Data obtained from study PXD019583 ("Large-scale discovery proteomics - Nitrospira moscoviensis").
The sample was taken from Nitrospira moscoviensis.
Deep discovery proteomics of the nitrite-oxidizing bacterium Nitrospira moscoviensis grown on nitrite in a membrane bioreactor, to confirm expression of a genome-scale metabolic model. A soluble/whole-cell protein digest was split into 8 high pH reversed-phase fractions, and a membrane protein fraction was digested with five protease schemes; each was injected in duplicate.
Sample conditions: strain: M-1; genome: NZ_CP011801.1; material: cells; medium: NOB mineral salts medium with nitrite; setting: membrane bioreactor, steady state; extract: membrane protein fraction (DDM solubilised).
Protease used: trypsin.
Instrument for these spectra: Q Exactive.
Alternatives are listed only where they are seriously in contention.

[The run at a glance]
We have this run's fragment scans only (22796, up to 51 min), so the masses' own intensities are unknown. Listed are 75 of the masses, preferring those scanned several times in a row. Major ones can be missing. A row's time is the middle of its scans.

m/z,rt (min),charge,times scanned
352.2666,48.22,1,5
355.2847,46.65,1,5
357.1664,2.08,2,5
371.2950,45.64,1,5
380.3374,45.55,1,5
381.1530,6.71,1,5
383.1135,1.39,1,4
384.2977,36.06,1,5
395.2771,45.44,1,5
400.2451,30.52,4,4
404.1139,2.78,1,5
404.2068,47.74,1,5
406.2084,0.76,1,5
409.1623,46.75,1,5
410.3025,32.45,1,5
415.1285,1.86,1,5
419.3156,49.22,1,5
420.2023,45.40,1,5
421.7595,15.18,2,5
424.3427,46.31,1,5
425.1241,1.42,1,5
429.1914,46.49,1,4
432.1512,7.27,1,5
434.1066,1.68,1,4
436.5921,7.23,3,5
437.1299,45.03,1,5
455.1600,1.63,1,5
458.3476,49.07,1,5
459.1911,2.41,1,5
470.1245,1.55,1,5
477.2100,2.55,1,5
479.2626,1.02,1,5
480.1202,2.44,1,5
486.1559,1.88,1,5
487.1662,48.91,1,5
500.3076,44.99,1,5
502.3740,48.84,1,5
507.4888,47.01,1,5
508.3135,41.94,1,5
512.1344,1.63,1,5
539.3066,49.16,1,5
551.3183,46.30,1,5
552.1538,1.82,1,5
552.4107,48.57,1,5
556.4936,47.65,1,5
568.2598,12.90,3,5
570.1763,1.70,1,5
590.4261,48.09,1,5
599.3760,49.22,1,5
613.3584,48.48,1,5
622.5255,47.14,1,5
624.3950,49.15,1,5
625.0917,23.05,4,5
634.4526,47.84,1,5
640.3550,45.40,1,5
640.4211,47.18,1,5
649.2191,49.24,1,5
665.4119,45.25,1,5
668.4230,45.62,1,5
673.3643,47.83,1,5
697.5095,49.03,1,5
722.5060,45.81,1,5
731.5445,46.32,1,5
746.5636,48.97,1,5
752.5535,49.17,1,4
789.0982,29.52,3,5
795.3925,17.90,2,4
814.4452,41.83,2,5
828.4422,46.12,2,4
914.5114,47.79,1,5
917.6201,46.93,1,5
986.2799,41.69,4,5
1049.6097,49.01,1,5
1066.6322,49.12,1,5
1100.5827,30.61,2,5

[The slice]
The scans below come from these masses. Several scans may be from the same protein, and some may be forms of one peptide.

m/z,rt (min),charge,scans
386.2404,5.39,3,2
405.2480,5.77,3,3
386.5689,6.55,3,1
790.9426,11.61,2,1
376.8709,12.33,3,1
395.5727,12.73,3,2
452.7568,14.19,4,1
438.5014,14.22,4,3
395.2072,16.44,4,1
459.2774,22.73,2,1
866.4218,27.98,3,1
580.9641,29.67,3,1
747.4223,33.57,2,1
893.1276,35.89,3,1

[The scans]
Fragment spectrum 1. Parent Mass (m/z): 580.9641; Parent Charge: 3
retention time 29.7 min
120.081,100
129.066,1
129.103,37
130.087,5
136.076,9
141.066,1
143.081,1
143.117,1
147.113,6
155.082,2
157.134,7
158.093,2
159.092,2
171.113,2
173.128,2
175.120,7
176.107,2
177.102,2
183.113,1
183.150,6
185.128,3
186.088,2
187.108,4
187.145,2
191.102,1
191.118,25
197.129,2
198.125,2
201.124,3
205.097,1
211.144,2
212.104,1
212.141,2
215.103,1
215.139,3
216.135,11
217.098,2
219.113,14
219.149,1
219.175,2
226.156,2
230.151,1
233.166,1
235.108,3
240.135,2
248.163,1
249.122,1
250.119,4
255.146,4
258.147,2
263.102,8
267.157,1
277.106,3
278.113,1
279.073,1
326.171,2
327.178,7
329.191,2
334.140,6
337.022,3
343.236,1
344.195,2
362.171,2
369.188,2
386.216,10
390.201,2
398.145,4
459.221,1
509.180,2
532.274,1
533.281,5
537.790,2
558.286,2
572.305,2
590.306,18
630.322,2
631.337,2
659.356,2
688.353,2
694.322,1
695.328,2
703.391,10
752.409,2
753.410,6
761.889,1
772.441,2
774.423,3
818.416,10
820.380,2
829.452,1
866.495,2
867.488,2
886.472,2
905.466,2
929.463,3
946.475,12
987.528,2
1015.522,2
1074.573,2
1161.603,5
Peptide call: FAFDVSKQDLGFGGPR, 0.99
Peaks accounted for:
m/z 120.081: immonium F
m/z 191.118: a2
m/z 590.306: y6
m/z 219.113: b2
m/z 946.475: y9
m/z 216.135: SK internal
m/z 703.391: y7
m/z 386.216: y4
m/z 818.416: y8
m/z 263.102: FD internal
m/z 175.120: y1
m/z 334.140: AFD internal
m/z 1161.603: y11
m/z 533.281: y5
m/z 255.146: y2-NH3
m/z 187.108: VS internal
m/z 235.108: FD-CO internal
m/z 329.191: y3
m/z 1074.573: y10
m/z 369.188: y4-NH3
m/z 688.353: y13^2
m/z 198.125: SK-H2O internal
m/z 537.790: y10^2
m/z 155.082: GP internal
m/z 362.171: FDV internal
m/z 171.113: LG internal
m/z 158.093: y1-NH3
m/z 572.305: y11-H2O^2
m/z 344.195: SKQ internal
m/z 177.102: GF-CO internal
m/z 215.103: DV internal
m/z 212.104: GGP internal
m/z 761.889: y14^2
m/z 143.117: LG-CO internal
m/z 459.221: SKQD internal
m/z 205.097: GF internal

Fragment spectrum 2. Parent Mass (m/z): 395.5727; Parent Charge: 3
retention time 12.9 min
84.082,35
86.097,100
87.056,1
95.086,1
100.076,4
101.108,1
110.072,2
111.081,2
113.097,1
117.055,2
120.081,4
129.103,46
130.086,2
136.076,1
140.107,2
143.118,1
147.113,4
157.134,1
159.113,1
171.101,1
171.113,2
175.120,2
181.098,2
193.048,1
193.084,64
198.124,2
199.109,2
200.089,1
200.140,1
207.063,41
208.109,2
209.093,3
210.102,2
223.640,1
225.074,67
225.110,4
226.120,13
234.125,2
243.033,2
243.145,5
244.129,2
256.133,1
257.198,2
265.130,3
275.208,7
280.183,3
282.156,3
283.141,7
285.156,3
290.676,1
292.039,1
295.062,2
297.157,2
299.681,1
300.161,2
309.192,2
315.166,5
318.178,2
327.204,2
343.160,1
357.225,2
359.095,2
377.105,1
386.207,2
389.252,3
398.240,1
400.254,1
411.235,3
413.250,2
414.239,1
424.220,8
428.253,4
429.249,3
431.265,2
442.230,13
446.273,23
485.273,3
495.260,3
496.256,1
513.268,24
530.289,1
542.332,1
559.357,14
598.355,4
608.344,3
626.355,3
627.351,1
Peptide call: [Formyl]-VAKDAILGNKK, 0.85; alternatively something unlisted, 0.15
Peaks accounted for:
m/z 86.097: immonium L/I
m/z 129.103: y1-H2O
m/z 84.082: immonium K-NH3
m/z 513.268: b5
m/z 446.273: y4
m/z 559.357: y5
m/z 442.230: b4
m/z 424.220: b4-H2O
m/z 275.208: y2
m/z 315.166: AKD internal
m/z 147.113: y1
m/z 100.076: a1
m/z 428.253: KDAI internal
m/z 598.355: a6
m/z 495.260: b5-H2O
m/z 485.273: a5
m/z 429.249: y4-NH3
m/z 626.355: b6
m/z 285.156: LGN internal
m/z 280.183: y5^2
m/z 608.344: b6-H2O
m/z 389.252: y3
m/z 130.086: y1-NH3
m/z 199.109: b2
m/z 386.207: AKDA internal
m/z 257.198: y2-H2O
m/z 327.204: b3
m/z 181.098: b2-H2O
m/z 309.192: b3-H2O
m/z 413.250: LGNK internal
m/z 171.113: a2
m/z 101.108: immonium K
m/z 87.056: immonium N
m/z 542.332: y5-NH3
m/z 223.640: y4^2
m/z 414.239: a4
m/z 398.240: ILGN internal

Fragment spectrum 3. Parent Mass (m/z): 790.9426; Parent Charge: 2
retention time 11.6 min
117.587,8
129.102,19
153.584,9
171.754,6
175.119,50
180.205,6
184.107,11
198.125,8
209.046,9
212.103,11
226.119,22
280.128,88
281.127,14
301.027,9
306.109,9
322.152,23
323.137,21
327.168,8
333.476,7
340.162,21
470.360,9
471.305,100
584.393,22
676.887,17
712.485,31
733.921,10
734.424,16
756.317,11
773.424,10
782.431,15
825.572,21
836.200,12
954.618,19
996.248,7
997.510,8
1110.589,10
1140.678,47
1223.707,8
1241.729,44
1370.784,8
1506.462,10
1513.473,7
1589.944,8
Peptide call: NPQTGEEIKIPAKR, 0.99
Peaks accounted for:
m/z 471.305: y4
m/z 175.119: y1
m/z 1140.678: y10
m/z 1241.729: y11
m/z 712.485: y6
m/z 322.152: b3-H2O
m/z 584.393: y5
m/z 226.119: PQ internal
m/z 323.137: b3-NH3
m/z 825.572: y7
m/z 340.162: b3
m/z 954.618: y8
m/z 676.887: y12-NH3^2
m/z 734.424: y13^2 iso1
m/z 782.431: precursor-NH3^2
m/z 212.103: b2
m/z 184.107: a2
m/z 756.317: b7
m/z 733.921: y13^2
m/z 1110.589: b10
m/z 327.168: PQT internal
m/z 997.510: b9
m/z 198.125: PQ-CO internal
m/z 1223.707: y11-H2O

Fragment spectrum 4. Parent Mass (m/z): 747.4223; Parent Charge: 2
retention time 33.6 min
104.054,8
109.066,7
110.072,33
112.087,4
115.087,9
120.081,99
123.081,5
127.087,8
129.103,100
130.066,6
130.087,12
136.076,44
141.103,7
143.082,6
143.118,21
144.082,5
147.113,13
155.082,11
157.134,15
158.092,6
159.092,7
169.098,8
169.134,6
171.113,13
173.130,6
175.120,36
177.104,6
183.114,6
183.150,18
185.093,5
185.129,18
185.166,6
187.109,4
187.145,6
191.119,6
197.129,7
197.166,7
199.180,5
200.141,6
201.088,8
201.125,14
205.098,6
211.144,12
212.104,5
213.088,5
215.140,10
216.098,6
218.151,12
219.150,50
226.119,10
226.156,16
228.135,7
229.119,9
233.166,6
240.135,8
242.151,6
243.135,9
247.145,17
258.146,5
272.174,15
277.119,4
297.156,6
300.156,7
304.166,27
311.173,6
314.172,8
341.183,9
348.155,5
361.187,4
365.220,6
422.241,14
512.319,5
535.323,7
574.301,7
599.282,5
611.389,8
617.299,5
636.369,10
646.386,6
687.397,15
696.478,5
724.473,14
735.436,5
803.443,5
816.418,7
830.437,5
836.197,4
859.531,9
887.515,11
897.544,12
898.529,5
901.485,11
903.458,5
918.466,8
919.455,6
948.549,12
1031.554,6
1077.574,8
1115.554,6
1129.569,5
Peptide call: FVGLEGGVVTIGFAK, 0.99
Peaks accounted for:
m/z 129.103: y1-H2O
m/z 120.081: immonium F
m/z 219.150: a2
m/z 304.166: b3
m/z 247.145: b2
m/z 201.125: y2-NH3
m/z 422.241: y4
m/z 147.113: y1
m/z 130.087: y1-NH3
m/z 948.549: y10
m/z 218.151: y2
m/z 636.369: y6
m/z 535.323: y5
m/z 300.156: GLE internal
m/z 200.141: y2-H2O
m/z 365.220: y3
m/z 735.436: y7

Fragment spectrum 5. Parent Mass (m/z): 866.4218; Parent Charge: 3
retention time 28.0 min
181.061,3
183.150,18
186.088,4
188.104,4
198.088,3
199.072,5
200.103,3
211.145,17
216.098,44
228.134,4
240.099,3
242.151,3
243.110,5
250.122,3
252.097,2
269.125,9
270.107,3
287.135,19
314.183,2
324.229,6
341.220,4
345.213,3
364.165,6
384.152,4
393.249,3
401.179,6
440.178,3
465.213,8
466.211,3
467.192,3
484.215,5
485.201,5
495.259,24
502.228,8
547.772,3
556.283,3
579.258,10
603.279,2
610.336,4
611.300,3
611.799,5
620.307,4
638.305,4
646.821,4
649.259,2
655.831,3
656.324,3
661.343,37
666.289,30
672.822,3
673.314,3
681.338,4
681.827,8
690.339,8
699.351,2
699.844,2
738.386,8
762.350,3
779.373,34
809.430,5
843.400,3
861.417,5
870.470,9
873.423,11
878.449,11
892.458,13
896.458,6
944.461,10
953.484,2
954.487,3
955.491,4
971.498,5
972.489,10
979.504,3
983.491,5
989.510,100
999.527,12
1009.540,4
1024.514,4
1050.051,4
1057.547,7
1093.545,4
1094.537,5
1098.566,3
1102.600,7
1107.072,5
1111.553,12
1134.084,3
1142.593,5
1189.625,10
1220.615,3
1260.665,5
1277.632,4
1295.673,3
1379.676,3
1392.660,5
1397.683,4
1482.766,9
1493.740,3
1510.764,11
Peptide call: unknown

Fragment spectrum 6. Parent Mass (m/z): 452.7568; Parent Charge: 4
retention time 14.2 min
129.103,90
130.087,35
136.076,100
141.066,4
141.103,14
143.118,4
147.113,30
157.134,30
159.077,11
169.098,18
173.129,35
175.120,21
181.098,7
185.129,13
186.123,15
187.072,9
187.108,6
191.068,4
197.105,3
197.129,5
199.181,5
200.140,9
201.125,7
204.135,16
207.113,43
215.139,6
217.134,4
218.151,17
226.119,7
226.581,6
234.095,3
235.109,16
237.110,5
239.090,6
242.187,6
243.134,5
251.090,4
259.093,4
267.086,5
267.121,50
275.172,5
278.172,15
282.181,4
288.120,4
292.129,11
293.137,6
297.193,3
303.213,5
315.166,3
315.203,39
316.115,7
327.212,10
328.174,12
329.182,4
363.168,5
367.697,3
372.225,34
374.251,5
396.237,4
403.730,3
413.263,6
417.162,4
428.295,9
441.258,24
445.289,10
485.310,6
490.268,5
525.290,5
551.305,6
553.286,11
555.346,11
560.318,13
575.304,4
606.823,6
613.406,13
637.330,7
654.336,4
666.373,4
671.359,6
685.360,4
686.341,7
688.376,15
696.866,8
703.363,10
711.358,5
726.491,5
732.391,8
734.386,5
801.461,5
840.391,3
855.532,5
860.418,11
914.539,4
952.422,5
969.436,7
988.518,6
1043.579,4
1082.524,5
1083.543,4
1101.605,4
Peptide call: IGRNPQTGEEIK[Carbamidomethyl]IPAK, 0.70; alternatively something unlisted, 0.30
Peaks accounted for:
m/z 129.103: y1-H2O
m/z 315.203: y3
m/z 130.087: y1-NH3
m/z 147.113: y1
m/z 441.258: b4
m/z 218.151: y2
m/z 613.406: y5
m/z 327.212: b3
m/z 200.140: y2-H2O
m/z 732.391: y13-H2O^2
m/z 201.125: y2-NH3
m/z 413.263: a4
m/z 1082.524: b10
m/z 855.532: y7
m/z 726.491: y6
m/z 666.373: b6
m/z 143.118: a2
m/z 297.193: y3-H2O

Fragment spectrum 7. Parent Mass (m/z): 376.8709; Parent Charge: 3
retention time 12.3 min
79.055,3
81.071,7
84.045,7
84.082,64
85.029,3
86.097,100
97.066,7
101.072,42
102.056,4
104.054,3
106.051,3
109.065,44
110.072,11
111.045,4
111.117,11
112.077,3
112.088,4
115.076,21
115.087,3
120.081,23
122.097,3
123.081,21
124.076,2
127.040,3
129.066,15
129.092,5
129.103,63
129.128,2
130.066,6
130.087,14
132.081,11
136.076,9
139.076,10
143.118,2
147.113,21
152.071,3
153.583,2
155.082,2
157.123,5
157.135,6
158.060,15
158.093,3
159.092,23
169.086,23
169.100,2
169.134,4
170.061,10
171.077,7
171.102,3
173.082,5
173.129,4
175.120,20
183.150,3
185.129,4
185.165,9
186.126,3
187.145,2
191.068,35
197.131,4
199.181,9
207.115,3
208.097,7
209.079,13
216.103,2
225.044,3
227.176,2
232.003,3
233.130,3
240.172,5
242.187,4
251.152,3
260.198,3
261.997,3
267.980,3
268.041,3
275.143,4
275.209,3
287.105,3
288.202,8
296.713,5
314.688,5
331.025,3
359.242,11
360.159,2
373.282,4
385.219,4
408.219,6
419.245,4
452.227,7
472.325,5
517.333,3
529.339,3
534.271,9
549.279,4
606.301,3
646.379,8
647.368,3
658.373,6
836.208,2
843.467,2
Peptide call: unidentified

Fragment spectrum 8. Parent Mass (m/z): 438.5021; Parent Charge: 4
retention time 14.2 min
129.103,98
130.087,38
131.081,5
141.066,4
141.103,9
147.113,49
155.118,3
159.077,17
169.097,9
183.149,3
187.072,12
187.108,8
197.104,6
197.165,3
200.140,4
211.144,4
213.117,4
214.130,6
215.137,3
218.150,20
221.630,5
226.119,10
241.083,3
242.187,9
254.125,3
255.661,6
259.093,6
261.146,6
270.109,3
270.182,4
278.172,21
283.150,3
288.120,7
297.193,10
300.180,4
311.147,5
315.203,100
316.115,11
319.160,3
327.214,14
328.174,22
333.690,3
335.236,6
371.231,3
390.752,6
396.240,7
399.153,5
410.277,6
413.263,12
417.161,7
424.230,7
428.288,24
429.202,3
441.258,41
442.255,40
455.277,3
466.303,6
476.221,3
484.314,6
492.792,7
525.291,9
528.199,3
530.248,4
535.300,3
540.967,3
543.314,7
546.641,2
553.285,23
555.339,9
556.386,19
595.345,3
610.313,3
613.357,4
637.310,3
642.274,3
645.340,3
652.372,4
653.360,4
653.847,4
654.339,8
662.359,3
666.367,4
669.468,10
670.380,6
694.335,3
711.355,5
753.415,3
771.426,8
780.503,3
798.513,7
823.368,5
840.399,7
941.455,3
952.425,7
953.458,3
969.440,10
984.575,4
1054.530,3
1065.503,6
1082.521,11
Peptide call: IGRNPQTGEEIKIPAK, 0.99
Peaks accounted for:
m/z 315.203: y3
m/z 129.103: y1-H2O
m/z 147.113: y1
m/z 441.258: b4
m/z 130.087: y1-NH3
m/z 428.288: y4
m/z 328.174: GRN internal
m/z 218.150: y2
m/z 556.386: y5
m/z 159.077: TG internal
m/z 327.214: b3
m/z 187.072: GE internal
m/z 413.263: a4
m/z 1082.521: b10
m/z 316.115: GEE internal
m/z 226.119: PQ internal
m/z 669.468: y6
m/z 297.193: y3-H2O
m/z 242.187: IK internal
m/z 169.097: PA internal
m/z 141.103: PA-CO internal
m/z 798.513: y7
m/z 492.792: y9^2
m/z 288.120: TGE internal
m/z 424.230: b4-NH3
m/z 417.161: TGEE internal
m/z 543.314: y10^2
m/z 261.146: b5-NH3^2
m/z 335.236: y6^2
m/z 484.314: EIKI internal
m/z 214.130: GR internal
m/z 410.277: y4-H2O
m/z 1065.503: b10-NH3
m/z 259.093: EE internal
m/z 390.752: y7-H2O^2
m/z 131.081: TG-CO internal
m/z 653.847: b12-NH3^2
m/z 666.367: b6
m/z 211.144: IP internal
m/z 141.066: TG-H2O internal
m/z 200.140: y2-H2O
m/z 984.575: y9
m/z 270.182: y5-NH3^2
m/z 429.202: GEEI internal
m/z 241.083: EE-H2O internal
m/z 270.109: TGE-H2O internal
m/z 183.149: IP-CO internal
m/z 371.231: EIK internal
m/z 662.359: b12^2
m/z 455.277: y8-H2O^2
m/z 642.274: PQTGEE internal
m/z 780.503: y7-H2O
m/z 1054.530: a10
m/z 333.690: b6^2
m/z 546.641: y15^3

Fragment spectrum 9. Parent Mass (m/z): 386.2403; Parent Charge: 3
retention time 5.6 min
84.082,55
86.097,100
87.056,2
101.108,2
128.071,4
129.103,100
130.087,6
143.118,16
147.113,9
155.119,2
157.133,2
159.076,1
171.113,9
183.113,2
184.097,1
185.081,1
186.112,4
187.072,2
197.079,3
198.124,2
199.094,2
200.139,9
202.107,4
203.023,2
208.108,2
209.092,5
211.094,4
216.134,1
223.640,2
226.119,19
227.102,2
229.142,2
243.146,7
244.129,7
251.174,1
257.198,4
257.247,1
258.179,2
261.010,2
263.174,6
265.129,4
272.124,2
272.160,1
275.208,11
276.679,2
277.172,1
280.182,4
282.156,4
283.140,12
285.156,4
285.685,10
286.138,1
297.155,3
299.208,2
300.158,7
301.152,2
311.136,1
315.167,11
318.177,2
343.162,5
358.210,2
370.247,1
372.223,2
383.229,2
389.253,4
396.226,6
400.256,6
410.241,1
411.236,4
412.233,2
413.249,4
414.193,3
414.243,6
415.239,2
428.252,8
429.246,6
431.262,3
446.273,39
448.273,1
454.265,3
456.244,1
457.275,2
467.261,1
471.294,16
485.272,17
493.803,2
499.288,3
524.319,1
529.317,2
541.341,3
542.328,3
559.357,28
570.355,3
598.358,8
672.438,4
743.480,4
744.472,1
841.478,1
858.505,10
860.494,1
Compared with scan 2, this peptide measures about 28.00 Da lighter. The peaks in common include scan 2's y1, y2, y3, y4, y4^2, y5 and y5^2. Moved by the same mass: scan 2's b2 to 171.113, b3 to 299.208, b5 to 485.272, b6 to 598.358.
Peptide call: VAKDAILGNKK, 0.99
Peaks accounted for:
m/z 86.097: immonium L/I
m/z 129.103: y1-H2O
m/z 84.082: immonium K-NH3
m/z 446.273: y4
m/z 559.357: y5
m/z 485.272: b5
m/z 143.118: a2
m/z 275.208: y2
m/z 315.167: AKD internal
m/z 858.505: y8
m/z 200.139: AK internal
m/z 147.113: y1
m/z 171.113: b2
m/z 428.252: KDAI internal
m/z 598.358: b6
m/z 300.158: DAI internal
m/z 243.146: NK internal
m/z 244.129: KD internal
m/z 396.226: b4-H2O
m/z 429.246: y4-NH3
m/z 130.087: y1-NH3
m/z 285.156: LGN internal
m/z 672.438: y6
m/z 389.253: y3
m/z 257.198: y2-H2O
m/z 280.182: y5^2
m/z 413.249: LGNK internal
m/z 743.480: y7
m/z 542.328: y5-NH3
m/z 457.275: a5
m/z 187.072: DA internal
m/z 87.056: immonium N
m/z 101.108: immonium K
m/z 372.223: y3-NH3
m/z 529.317: y10^2
m/z 223.640: y4^2
m/z 258.179: y2-NH3
m/z 299.208: b3
m/z 493.803: y9^2
m/z 159.076: DA-CO internal
m/z 467.261: b5-H2O
m/z 841.478: y8-NH3
m/z 216.134: KD-CO internal

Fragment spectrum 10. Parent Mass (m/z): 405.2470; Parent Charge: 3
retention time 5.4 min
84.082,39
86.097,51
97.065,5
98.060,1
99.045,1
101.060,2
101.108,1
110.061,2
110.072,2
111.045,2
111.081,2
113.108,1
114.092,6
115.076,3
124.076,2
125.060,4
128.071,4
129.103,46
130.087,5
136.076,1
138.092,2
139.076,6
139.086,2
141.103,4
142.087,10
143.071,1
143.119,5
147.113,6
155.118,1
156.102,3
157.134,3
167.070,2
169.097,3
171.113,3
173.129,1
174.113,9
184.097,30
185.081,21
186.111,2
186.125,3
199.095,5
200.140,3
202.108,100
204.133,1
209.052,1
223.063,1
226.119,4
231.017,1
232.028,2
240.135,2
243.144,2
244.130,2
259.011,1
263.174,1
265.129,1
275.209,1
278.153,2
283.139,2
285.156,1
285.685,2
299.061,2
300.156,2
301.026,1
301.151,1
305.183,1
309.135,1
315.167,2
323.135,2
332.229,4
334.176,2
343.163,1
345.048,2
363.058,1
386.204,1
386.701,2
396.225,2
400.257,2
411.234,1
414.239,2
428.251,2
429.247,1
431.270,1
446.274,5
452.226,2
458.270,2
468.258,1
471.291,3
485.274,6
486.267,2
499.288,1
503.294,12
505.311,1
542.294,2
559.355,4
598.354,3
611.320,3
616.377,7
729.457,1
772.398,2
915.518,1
Against scan 9, this peptide measures about 57.02 Da heavier. Shared peaks include that scan's b2, b5, b6 and y1. Moved by the same mass: that scan's y2 to 332.229, y3 to 446.274, y4 to 503.294, y5 to 616.377, y6 to 729.457.
Peptide call: VAKDAILGNK[Carbamidomethyl]K, 0.75; alternatively something unlisted, 0.25
Peaks accounted for:
m/z 86.097: immonium L/I
m/z 129.103: y1-H2O
m/z 84.082: immonium K-NH3
m/z 503.294: y4
m/z 616.377: y5
m/z 147.113: y1
m/z 485.274: b5
m/z 130.087: y1-NH3
m/z 446.274: y3
m/z 143.119: a2
m/z 141.103: b3-H2O^2
m/z 332.229: y2
m/z 171.113: b2
m/z 598.354: b6
m/z 458.270: y8^2
m/z 486.267: y4-NH3
m/z 315.167: AKD internal
m/z 243.144: b5^2
m/z 396.225: b4-H2O
m/z 300.156: DAI internal
m/z 428.251: KDAI internal
m/z 414.239: b4
m/z 285.156: LGN internal
m/z 429.247: y3-NH3
m/z 915.518: y8
m/z 101.108: immonium K
m/z 729.457: y6
m/z 386.204: AKDA internal

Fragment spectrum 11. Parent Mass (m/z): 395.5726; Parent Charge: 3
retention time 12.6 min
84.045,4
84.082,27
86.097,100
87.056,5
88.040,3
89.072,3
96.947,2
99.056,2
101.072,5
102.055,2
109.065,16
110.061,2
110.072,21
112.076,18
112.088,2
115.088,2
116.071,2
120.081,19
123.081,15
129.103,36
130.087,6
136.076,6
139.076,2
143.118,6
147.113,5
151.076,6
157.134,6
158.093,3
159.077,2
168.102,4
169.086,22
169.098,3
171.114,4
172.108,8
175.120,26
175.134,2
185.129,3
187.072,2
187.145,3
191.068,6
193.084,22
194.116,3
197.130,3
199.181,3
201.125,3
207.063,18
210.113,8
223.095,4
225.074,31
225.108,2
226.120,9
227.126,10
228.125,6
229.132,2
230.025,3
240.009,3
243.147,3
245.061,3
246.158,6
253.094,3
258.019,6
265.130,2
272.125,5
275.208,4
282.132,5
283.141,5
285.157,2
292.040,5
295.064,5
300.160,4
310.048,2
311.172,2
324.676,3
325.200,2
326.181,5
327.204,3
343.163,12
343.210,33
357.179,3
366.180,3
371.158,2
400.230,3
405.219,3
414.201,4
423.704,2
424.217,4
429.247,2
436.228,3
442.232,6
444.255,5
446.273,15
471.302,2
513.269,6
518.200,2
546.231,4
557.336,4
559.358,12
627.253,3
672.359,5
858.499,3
Same precursor as scan 2 and at about the same time. Shared peaks include that scan's b3, b4, b5, y1, y2, y4 and y5.
Peptide call: [Formyl]-VAKDAILGNKK, 0.70; alternatively VAK[Formyl]DAILGNKK, 0.05; alternatively something unlisted, 0.25
Localization is not certain.
Peaks accounted for, assuming the first:
m/z 86.097: immonium L/I
m/z 129.103: y1-H2O
m/z 84.082: immonium K-NH3
m/z 446.273: y4
m/z 559.358: y5
m/z 442.232: b4
m/z 513.269: b5
m/z 130.087: y1-NH3
m/z 147.113: y1
m/z 87.056: immonium N
m/z 275.208: y2
m/z 171.114: a2
m/z 424.217: b4-H2O
m/z 327.204: b3
m/z 858.499: y8
m/z 88.040: immonium D
m/z 285.157: LGN internal
m/z 429.247: y4-NH3

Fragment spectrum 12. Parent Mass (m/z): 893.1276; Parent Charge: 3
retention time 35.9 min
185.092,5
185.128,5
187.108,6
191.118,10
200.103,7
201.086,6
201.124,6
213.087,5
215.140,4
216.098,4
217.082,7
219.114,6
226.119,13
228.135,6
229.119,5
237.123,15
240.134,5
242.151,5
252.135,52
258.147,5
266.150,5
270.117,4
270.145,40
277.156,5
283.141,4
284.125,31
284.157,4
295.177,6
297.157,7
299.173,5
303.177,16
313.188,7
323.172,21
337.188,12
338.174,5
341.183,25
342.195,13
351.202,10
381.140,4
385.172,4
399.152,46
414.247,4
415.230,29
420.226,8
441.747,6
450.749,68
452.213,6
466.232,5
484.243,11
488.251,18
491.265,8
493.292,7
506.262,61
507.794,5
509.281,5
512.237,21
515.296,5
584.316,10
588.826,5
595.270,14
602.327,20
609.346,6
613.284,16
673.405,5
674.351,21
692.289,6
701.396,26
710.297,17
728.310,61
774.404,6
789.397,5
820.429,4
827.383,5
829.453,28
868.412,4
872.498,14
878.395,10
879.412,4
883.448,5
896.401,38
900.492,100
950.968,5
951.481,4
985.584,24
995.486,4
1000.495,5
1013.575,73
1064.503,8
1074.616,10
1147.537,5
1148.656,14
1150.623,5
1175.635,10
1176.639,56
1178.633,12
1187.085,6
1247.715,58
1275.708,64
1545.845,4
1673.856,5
Peptide call: unknown

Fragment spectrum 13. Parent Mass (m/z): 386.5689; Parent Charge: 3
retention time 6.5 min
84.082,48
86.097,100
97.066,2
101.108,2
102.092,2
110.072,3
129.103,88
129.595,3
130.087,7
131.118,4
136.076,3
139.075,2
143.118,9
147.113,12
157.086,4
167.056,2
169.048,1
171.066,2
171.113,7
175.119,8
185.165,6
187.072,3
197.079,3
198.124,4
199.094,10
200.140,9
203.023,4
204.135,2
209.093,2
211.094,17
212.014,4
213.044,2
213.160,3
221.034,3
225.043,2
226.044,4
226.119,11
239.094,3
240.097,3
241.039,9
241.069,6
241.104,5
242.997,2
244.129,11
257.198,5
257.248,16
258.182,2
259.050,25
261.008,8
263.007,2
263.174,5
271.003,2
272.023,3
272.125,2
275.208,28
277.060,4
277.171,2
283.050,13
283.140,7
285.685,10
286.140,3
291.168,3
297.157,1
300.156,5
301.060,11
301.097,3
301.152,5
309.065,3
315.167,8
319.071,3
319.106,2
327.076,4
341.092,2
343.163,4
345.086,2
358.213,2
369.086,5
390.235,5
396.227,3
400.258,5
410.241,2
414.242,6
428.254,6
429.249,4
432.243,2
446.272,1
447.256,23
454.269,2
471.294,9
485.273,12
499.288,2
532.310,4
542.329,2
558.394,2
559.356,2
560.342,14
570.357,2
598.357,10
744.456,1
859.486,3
Relative to scan 9, this peptide measures about 0.99 Da heavier. The peaks in common include scan 9's b2, b5, b6, y1 and y2. Shifted by that mass: that scan's y3 to 390.235, y4 to 447.256, y5 to 560.342, y7 to 744.456, y8 to 859.486.
Peptide call: VAKDAILGN[Deamidated]KK, 0.99
Peaks accounted for:
m/z 86.097: immonium L/I
m/z 129.103: y1-H2O
m/z 84.082: immonium K-NH3
m/z 275.208: y2
m/z 447.256: y4
m/z 560.342: y5
m/z 147.113: y1
m/z 485.273: b5
m/z 598.357: b6
m/z 143.118: a2
m/z 315.167: AKD internal
m/z 171.113: b2
m/z 130.087: y1-NH3
m/z 428.254: KDAI internal
m/z 301.152: GN[Deamidated]K internal
m/z 257.198: y2-H2O
m/z 390.235: y3
m/z 300.156: DAI internal
m/z 429.249: y4-H2O
m/z 396.227: b4-H2O
m/z 859.486: y8
m/z 129.595: y2-NH3^2
m/z 286.140: LGN[Deamidated] internal
m/z 291.168: b6-NH3^2
m/z 101.108: immonium K
m/z 258.182: y2-NH3
m/z 744.456: y7

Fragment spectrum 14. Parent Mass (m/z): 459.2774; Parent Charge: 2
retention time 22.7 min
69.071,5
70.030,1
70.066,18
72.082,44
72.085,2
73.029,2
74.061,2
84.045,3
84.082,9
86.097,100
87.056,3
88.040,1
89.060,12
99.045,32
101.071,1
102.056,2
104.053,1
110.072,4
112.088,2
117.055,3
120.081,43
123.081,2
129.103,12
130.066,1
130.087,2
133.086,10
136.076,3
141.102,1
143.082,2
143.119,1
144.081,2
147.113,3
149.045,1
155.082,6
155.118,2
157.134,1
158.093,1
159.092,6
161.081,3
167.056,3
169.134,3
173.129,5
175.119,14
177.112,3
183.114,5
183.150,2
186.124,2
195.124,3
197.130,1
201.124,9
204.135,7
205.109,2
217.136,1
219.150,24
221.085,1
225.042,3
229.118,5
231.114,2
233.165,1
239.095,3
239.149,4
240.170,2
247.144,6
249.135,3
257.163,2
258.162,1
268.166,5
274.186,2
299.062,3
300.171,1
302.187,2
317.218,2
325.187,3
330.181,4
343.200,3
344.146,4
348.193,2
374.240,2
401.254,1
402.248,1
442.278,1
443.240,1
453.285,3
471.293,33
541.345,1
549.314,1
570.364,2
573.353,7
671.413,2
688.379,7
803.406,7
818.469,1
Peptide call: VFTVPGIGK, 0.98
Peaks accounted for:
m/z 86.097: immonium L/I
m/z 72.082: immonium V
m/z 120.081: immonium F
m/z 471.293: y5
m/z 219.150: a2
m/z 70.066: immonium P
m/z 129.103: y1-H2O
m/z 201.124: TV internal
m/z 84.082: immonium K-NH3
m/z 204.135: y2
m/z 155.082: PG internal
m/z 247.144: b2
m/z 183.114: TV-H2O internal
m/z 173.129: TV-CO internal
m/z 268.166: PGI internal
m/z 330.181: b3-H2O
m/z 147.113: y1
m/z 325.187: PGIG internal
m/z 169.134: VP-CO internal
m/z 374.240: y4
m/z 671.413: y7
m/z 317.218: y3
m/z 570.364: y6
m/z 348.193: b3
m/z 74.061: immonium T
m/z 130.087: y1-NH3
m/z 186.124: y2-H2O
m/z 818.469: y8
m/z 197.130: VP internal

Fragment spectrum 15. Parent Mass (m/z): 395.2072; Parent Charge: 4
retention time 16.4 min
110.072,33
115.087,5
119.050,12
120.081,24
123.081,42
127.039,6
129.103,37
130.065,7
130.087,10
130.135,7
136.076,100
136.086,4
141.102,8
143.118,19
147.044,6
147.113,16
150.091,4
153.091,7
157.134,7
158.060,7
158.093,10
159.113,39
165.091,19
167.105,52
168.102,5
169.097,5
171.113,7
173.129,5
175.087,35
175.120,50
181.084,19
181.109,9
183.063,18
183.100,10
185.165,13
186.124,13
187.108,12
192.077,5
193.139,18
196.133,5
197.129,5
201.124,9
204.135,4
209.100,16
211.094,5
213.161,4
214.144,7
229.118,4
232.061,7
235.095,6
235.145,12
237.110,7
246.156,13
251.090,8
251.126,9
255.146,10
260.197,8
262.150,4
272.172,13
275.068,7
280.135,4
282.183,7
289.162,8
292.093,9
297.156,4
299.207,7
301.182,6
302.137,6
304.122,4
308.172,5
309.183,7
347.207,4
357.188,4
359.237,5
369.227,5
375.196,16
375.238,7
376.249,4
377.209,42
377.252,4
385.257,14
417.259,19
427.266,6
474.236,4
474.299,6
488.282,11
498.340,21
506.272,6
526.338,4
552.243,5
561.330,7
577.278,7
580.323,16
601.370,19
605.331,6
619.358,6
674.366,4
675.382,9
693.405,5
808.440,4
Peptide call: YVAHADLDLYKNR, 0.98
Peaks accounted for:
m/z 136.076: immonium Y
m/z 175.120: y1
m/z 110.072: immonium H
m/z 417.259: y3
m/z 580.323: y4
m/z 235.145: a2
m/z 158.093: y1-NH3
m/z 289.162: y2
m/z 693.405: y5
m/z 308.172: VAH internal
m/z 808.440: y6
m/z 347.207: y5^2

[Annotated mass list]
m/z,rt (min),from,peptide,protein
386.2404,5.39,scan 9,VAKDAILGNKK,hupB
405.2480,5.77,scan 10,VAKDAILGNK[Carbamidomethyl]K (uncertain),"hupB, if the peptide is right"
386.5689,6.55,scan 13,VAKDAILGN[Deamidated]KK,hupB
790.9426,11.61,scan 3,NPQTGEEIKIPAKR,hupB
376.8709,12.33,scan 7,no label,-
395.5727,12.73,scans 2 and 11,[Formyl]-VAKDAILGNKK,hupB
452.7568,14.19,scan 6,IGRNPQTGEEIK[Carbamidomethyl]IPAK (uncertain),"hupB, if the peptide is right"
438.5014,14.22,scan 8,IGRNPQTGEEIKIPAK,hupB
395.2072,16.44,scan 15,YVAHADLDLYKNR,Outer membrane protein (A0A0K2GDC3)
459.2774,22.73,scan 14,VFTVPGIGK,hupB
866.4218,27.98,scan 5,no label,-
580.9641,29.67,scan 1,FAFDVSKQDLGFGGPR,Outer membrane protein (A0A0K2GDC3)
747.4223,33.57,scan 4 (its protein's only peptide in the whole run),FVGLEGGVVTIGFAK,dnaX (rests on one peptide)
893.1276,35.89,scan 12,no label,-

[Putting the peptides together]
- Scans 1 and 15: 2 peptides of Outer membrane protein (NITMOv2_2533, A0A0K2GDC3). These scans cover residues 205-217 and 282-297 of its 304 residues.
- Scans 2, 3, 8, 9, 13 and 14: 4 peptides of Viral histone-like protein (hupB, A0A0K2GIF8). These scans cover residues 43-51, 61-77 and 86-96 of its 96 residues. Scans 6, 10 and 11 may belong here too.